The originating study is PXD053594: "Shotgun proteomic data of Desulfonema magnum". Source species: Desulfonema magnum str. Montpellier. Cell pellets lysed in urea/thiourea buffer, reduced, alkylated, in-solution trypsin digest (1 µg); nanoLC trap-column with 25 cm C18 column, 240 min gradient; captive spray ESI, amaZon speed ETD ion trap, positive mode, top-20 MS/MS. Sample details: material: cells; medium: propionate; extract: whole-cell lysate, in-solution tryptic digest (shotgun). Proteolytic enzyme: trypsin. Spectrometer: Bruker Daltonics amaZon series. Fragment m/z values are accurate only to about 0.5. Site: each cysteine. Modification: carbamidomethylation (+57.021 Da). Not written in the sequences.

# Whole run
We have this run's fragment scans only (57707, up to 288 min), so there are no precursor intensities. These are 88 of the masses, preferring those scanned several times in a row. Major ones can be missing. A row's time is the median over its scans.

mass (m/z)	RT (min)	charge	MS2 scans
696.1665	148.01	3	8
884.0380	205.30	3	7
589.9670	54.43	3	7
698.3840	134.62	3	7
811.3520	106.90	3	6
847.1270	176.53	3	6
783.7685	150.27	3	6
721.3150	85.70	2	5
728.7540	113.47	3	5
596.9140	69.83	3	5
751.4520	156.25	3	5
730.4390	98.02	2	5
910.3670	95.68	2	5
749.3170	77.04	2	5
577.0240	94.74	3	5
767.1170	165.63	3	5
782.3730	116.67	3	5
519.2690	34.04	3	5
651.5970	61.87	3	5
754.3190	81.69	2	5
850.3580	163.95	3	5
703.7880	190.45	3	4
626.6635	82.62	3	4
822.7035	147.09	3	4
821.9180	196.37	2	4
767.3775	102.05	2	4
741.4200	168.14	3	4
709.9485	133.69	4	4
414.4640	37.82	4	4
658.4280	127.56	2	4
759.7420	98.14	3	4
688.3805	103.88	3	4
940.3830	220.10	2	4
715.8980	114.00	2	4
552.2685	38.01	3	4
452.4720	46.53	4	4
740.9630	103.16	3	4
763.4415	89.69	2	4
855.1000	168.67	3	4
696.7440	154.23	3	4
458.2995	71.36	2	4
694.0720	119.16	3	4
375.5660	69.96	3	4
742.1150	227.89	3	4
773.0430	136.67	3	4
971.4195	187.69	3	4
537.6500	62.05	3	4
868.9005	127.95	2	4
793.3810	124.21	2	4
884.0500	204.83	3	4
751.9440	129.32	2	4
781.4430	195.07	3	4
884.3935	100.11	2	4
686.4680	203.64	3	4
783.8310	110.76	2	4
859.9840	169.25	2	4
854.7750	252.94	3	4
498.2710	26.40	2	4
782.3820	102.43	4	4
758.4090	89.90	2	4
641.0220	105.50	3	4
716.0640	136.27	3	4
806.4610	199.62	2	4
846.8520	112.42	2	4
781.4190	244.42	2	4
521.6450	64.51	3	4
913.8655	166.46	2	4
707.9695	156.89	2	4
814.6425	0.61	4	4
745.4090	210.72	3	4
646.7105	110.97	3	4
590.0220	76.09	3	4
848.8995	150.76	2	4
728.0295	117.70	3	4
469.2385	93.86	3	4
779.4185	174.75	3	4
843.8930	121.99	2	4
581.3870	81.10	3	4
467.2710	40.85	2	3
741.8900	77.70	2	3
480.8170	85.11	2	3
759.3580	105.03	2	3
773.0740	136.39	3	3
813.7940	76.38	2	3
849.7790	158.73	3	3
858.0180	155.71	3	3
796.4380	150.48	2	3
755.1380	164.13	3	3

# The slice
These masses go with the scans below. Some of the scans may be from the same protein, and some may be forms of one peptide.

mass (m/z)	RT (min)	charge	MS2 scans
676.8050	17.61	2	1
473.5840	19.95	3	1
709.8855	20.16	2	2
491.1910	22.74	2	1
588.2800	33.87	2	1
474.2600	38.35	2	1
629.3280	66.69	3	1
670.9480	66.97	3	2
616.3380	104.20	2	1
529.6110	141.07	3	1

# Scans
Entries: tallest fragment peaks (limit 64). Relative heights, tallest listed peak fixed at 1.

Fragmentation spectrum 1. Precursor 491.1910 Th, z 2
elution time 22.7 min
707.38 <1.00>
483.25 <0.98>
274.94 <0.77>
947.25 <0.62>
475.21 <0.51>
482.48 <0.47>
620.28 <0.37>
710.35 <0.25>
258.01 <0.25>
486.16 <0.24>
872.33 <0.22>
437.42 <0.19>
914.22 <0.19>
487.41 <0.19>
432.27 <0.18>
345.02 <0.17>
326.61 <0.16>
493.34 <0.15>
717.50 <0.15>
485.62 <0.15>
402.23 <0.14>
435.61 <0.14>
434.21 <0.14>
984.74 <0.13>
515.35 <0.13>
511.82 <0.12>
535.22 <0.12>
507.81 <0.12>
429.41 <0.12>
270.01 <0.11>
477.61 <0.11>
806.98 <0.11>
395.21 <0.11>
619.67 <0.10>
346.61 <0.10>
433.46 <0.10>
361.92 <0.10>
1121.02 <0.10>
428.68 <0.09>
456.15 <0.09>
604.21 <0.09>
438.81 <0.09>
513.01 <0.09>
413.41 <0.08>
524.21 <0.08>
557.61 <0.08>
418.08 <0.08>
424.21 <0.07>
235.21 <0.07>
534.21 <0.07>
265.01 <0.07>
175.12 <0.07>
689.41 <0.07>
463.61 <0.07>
Peak labels: y1 +R (175.12), y3 +PC (432.27), y5 +MG (620.28), y6 +S (707.38), y7^2 +C (434.21), b2 +NC (274.94), b4 +SM (493.34), y6-H2O (689.41), b4-H2O (475.21), parent-H2O^2 (482.48)
Peptide: NCSMGPCR [98%]

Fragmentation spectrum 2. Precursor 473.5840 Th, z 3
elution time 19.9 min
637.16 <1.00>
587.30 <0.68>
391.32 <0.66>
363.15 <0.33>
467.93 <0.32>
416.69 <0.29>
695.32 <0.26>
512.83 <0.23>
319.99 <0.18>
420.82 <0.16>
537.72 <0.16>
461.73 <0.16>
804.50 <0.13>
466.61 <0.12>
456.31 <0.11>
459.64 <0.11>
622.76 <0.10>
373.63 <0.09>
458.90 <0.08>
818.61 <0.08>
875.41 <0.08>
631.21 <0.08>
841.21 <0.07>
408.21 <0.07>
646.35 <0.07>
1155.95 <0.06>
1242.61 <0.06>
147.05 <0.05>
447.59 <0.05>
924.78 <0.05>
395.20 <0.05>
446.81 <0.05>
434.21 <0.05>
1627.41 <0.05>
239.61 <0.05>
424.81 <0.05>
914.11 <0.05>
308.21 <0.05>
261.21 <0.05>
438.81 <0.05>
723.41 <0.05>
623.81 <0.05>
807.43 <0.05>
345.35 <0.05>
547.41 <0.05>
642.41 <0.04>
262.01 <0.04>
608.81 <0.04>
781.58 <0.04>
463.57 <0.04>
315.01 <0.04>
Peak labels: y1 +K (147.05), y3 +VV (345.35), y6^2 +HIE (363.15), y7 +G (781.58), y7^2 (391.32), y7^3 (261.21), y9^2 +NE (512.83), b3 +TRH (395.20), b5^2 +NE (319.99), b6 +G (695.32), b7^2 +H (416.69), b9^2 +IE (537.72), b11^2 +VV (637.16), y8-H2O^2 (446.81), y5 or b10^2 (587.30), parent-H2O^3 (467.93)
Peptide: TRHNEGHIEVVK [99%]

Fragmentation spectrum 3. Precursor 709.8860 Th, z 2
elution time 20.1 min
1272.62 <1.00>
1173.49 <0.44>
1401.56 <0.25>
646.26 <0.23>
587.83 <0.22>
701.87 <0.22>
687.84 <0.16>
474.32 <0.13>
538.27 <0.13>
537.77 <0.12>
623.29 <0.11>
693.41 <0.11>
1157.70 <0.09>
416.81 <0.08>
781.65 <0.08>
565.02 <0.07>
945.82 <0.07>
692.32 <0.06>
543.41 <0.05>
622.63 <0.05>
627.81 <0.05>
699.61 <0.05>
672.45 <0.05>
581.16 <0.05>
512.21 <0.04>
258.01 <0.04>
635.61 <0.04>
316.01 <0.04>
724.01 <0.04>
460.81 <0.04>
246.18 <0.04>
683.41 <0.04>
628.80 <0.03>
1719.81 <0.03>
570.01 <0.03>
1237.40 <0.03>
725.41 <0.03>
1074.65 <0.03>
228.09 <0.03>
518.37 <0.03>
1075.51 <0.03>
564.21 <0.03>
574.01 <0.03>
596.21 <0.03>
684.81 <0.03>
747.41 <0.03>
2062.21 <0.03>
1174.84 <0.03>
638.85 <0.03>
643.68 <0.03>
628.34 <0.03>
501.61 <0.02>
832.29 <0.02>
The same neutral mass as scan 2, in a different charge state and at about the same time. Recurring here: scan 2's b7^2, b9^2 and y7.
Peak labels: y2 +VK (246.18), y4 +EV (474.32), y7 +GHI (781.65), b7 (832.29), b7^2 (416.81), b9 +IE (1074.65), b9^2 (537.77), b10 +V (1173.49), b11 +V (1272.62)
Peptide: TRHNEGHIEVVK [99%]

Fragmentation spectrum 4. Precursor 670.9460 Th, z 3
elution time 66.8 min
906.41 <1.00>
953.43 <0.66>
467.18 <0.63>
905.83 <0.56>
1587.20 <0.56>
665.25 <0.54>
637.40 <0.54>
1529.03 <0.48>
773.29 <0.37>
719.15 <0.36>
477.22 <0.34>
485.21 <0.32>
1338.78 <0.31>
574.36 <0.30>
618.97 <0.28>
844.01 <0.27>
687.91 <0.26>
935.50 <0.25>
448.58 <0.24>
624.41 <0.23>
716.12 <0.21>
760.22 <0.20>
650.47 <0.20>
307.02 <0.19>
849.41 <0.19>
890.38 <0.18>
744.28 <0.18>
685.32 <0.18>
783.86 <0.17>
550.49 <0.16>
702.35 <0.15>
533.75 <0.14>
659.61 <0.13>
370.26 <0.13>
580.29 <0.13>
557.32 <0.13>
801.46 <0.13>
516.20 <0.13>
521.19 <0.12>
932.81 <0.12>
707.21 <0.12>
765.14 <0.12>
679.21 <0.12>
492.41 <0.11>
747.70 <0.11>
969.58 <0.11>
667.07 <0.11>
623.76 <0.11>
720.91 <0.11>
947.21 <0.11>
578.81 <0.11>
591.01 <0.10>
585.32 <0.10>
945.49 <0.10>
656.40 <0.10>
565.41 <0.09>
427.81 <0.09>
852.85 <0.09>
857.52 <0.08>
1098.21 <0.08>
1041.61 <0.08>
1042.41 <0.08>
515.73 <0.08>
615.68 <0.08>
Peak labels: y2 +CK (307.02), y3 +C (467.18), y4 +I (580.29), y5 +G (637.40), y8 +GMQ (953.43), y8^2 (477.22), y9^2 +I (533.75), y10^2 +N (591.01), y12^2 +PC (719.15), y15^2 +NMK (905.83), b5 (574.36), b8 +PCN (945.49), b11^2 +IGM (623.76), b12^2 +Q (687.91), b14^2 +GI (773.29), b15^2 +C (852.85), b16^2 +C (932.81), b5-NH3 (557.32), b11-NH3^2 (615.68), b15-H2O^2 (844.01), parent-H2O^3 (665.25)
Peptide: AENMKPCNIGMQGICCK [99%]

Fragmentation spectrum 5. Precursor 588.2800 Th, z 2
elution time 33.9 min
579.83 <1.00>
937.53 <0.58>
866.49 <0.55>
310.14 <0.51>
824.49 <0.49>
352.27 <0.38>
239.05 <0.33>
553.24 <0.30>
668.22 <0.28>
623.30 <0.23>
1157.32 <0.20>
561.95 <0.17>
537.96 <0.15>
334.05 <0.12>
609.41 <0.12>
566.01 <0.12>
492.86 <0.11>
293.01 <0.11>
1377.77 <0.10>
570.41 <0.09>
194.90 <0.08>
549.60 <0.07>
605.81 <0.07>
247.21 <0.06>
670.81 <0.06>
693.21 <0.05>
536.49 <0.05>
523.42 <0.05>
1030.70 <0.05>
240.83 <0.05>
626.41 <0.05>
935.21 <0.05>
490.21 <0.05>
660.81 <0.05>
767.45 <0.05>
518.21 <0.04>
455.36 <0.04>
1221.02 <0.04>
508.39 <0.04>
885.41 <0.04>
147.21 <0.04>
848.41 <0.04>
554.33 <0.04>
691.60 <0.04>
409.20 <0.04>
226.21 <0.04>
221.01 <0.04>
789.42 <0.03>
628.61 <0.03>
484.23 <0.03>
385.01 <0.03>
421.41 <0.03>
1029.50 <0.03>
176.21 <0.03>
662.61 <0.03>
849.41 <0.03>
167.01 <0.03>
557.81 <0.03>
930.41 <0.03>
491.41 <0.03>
Peak labels: y1 +K (147.21), y2 +Y (310.14), y4 +QD (553.24), y5 +D (668.22), y6 +V (767.45), y7 +G (824.49), y8 +I (937.53), y9^2 +H (537.96), b2 +TH (239.05), b3 +I (352.27), b4 +G (409.20), b5 +V (508.39), b6 +D (623.30), b8 +QD (866.49), b9 +Y (1029.50), y2-NH3 (293.01), b2-H2O (221.01), b3-H2O (334.05), b5-H2O (490.21), b8-H2O (848.41), y4 13C (554.33)
Peptide: THIGVDQDYK [99%]

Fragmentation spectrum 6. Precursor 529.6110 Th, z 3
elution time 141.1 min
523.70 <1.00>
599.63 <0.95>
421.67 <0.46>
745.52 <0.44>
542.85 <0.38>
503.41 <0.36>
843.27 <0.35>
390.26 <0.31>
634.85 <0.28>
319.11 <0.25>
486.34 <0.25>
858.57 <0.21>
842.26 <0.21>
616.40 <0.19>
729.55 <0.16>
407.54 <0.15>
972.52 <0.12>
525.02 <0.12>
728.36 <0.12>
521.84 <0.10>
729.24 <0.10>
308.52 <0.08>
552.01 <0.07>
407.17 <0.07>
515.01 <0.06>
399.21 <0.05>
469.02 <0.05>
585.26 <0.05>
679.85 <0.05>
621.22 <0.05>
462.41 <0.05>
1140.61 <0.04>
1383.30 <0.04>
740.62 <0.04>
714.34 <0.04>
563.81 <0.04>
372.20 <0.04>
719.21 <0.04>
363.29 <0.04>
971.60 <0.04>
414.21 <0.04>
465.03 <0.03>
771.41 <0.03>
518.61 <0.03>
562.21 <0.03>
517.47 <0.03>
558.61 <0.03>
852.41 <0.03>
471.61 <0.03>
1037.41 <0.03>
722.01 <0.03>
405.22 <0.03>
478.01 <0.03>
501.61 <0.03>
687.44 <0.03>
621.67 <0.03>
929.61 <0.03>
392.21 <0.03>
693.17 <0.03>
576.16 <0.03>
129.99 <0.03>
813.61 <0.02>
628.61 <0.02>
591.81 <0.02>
Peak labels: y3 +DGK (319.11), y4 +A (390.26), y5 +I (503.41), y6 +I (616.40), y6^2 (308.52), y7 +E (745.52), y8 +I (858.57), b3 +HYI (414.21), b5 +EW (729.55), b6 +I (842.26), b6^2 (421.67), b7 +E (971.60), b8^2 +I (542.85), b9^2 +I (599.63), y4-H2O (372.20), y7-NH3 (728.36), b7^2 or y5-NH3 (486.34), b10^2 or y11-H2O^2 (634.85), parent-H2O^3 (523.70)
Peptide: HYIEWIEIIADGK [99%]

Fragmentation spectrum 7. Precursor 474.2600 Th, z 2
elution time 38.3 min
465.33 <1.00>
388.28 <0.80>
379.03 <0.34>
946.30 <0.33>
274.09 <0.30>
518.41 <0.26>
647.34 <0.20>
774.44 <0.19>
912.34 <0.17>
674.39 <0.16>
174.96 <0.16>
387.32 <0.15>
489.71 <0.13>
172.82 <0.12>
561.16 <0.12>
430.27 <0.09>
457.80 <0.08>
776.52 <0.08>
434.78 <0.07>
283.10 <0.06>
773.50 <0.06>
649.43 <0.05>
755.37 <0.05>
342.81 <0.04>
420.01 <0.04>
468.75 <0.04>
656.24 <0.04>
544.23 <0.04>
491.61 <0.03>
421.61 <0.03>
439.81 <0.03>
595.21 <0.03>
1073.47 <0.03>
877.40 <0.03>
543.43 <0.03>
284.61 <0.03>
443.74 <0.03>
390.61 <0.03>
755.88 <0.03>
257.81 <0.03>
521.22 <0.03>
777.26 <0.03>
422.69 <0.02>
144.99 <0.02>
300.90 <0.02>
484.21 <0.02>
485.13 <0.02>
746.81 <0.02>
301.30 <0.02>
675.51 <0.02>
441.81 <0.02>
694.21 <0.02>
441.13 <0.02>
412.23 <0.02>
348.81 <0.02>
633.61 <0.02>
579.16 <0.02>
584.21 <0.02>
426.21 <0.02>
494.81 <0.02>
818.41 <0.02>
Peak labels: y1 +R (174.96), y2 +V (274.09), y3 +I (387.32), y4 +M (518.41), y5 +E (647.34), y6^2 +Q (388.28), b2 +AT (172.82), b3 +Q (301.30), b4 +E (430.27), b5 +M (561.16), b6 +I (674.39), b7 +V (773.50), b3-H2O (283.10), b4-H2O (412.23), b5-H2O (543.43), b5-NH3 (544.23), b6-H2O (656.24), b7-H2O (755.37), a2 (144.99), parent-H2O^2 (465.33), b6 13C (675.51)
Peptide: ATQEMIVR [99%]

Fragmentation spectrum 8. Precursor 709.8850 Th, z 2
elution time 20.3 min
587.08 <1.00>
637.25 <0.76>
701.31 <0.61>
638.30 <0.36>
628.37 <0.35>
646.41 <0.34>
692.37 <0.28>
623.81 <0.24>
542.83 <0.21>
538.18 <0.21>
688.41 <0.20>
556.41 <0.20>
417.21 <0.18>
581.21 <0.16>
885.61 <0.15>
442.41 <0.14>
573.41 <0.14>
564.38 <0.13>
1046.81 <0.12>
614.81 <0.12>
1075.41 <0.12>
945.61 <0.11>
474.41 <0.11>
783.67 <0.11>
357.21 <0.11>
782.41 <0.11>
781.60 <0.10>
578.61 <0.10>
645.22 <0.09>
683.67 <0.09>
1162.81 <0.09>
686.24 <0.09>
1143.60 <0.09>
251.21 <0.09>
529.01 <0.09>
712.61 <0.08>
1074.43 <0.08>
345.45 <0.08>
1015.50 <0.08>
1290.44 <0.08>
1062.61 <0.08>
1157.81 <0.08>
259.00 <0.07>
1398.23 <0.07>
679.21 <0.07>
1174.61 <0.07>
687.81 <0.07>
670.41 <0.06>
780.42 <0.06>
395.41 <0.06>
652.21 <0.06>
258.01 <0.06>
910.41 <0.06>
Same precursor as scan 3 and at about the same time. The peaks in common include scan 3's b9, y4 and y7.
Peak labels: y3 +VVK (345.45), y4 +E (474.41), y7 +GHI (781.60), y8 +E (910.41), y10^2 +HN (581.21), b2 +TR (258.01), b3 +H (395.41), b8 (945.61), b9 +E (1074.43), b11^2 +VV (637.25), y10-H2O (1143.60), y5 or b10^2 (587.08), parent-H2O^2 (701.31)
Peptide: TRHNEGHIEVVK [99%]

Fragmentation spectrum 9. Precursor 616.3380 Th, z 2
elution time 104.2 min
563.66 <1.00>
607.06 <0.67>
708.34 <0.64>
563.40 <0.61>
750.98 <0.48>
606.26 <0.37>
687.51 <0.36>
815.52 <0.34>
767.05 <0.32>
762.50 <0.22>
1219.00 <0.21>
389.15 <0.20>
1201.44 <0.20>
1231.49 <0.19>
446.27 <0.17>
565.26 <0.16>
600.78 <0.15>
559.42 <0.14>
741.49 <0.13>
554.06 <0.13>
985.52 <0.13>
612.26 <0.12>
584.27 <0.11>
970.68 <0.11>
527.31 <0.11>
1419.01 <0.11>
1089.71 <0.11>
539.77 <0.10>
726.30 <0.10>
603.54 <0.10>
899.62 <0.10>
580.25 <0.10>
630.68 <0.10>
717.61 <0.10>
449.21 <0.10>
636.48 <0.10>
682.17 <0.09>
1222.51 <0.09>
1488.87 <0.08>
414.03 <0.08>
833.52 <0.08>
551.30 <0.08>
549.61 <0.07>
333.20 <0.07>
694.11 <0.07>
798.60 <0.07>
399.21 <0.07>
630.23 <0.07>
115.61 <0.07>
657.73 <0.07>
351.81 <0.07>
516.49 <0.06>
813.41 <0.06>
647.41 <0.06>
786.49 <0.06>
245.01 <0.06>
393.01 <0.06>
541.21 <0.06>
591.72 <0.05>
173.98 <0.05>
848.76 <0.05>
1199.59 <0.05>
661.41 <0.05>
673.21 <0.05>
Peak labels: y3 +SVK (333.20), y4 +L (446.27), y5 +I (559.42), y7 +GA (687.51), y8 +Q (815.52), y10 +GI (985.52), y11^2 +D (551.30), b7 (673.21), b8 +I (786.49), b9 +L (899.62), y8-NH3 (798.60), b4-H2O (399.21), b5-H2O (527.31), b6-H2O (584.27), a4 (389.15), parent-H2O^2 (607.06)
Peptide: MDGIQGAILSVK [99%]

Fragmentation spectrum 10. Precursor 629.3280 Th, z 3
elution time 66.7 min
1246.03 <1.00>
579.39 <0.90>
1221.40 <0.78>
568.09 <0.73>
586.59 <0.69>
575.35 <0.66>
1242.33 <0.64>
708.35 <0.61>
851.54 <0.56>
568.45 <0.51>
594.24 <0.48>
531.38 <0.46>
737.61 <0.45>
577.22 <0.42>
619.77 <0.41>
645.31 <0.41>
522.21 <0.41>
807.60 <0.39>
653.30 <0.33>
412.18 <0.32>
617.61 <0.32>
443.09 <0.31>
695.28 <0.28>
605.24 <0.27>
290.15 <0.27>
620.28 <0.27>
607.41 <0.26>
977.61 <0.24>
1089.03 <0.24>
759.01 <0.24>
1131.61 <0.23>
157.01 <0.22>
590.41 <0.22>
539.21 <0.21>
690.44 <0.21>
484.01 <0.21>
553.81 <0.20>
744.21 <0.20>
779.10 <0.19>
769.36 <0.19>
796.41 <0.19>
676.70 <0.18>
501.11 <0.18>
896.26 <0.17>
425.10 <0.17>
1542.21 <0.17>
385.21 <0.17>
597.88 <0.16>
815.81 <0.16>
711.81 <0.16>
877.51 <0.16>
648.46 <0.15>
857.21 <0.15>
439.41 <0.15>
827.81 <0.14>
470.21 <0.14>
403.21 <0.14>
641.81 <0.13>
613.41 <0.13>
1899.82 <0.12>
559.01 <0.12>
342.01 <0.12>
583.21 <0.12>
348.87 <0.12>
Peak labels: y5 (579.39), y5^2 (290.15), y6 +E (708.35), y7 +V (807.60), y11^2 (575.35), y16^2 (815.81), y17^2 +A (851.54), y17^3 (568.09), b5 (412.18), b11^2 (484.01), y6-H2O (690.44), b12-H2O^2 (531.38), b14-H2O^2 (645.31), b8 or y14^2 (737.61)
Peptide: AIAGVTSHGATLVEPGHIR [99%]

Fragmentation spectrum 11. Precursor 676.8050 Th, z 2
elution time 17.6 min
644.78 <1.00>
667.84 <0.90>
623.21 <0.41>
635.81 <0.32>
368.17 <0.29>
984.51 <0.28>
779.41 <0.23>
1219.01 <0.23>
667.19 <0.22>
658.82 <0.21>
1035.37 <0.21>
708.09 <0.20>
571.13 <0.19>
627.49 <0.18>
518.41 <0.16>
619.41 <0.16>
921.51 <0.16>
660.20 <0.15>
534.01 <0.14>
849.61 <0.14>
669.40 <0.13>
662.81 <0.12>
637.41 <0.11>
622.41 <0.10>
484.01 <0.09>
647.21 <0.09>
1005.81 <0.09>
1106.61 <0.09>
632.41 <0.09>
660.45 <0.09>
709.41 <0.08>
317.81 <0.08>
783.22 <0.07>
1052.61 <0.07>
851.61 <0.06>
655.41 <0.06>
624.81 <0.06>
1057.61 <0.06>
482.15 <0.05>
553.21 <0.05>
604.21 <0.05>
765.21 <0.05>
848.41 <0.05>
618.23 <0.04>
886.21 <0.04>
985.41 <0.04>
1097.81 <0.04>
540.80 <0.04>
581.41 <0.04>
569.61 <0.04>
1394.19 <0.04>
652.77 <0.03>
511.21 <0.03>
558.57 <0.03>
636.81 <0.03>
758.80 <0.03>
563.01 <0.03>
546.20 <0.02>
Peak labels: y4 (484.01), y5 +S (571.13), y6 +H (708.09), y7 +A (779.41), y9 +AA (921.51), y11 +GG (1035.37), y11^2 (518.41), y12 +A (1106.61), b11 (984.51), y5-H2O (553.21), a7 (546.20), parent-H2O^2 (667.84), b11 13C (985.41)
Peptide: M(+15.99)VAGGAAAHSDHGR [99%]

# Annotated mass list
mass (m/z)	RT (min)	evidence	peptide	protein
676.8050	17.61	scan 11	M(+15.99)VAGGAAAHSDHGR	cdhA1
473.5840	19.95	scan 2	TRHNEGHIEVVK	cdhA1
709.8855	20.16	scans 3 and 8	TRHNEGHIEVVK	cdhA1
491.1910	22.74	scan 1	NCSMGPCR	cdhA1
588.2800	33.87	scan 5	THIGVDQDYK	cdhA1
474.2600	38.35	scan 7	ATQEMIVR	cdhA1
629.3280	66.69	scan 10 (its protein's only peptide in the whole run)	AIAGVTSHGATLVEPGHIR	panE (rests on one peptide)
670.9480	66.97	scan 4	AENMKPCNIGMQGICCK	cdhA1
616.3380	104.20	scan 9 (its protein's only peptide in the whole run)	MDGIQGAILSVK	DegT/DnrJ/EryC1/StrS aminotransferase domain-containing protein (A0A975BQX5) (rests on one peptide)
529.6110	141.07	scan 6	HYIEWIEIIADGK	dfx

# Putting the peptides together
- Scans 1, 2, 3, 4, 5, 7, 8 and 11: 6 peptides of Carbon monoxide dehydrogenase (cdhA1, A0A975BHE3). These scans cover residues 26-33, 46-70, 103-116, 222-231 and 479-490 of its 675 residues.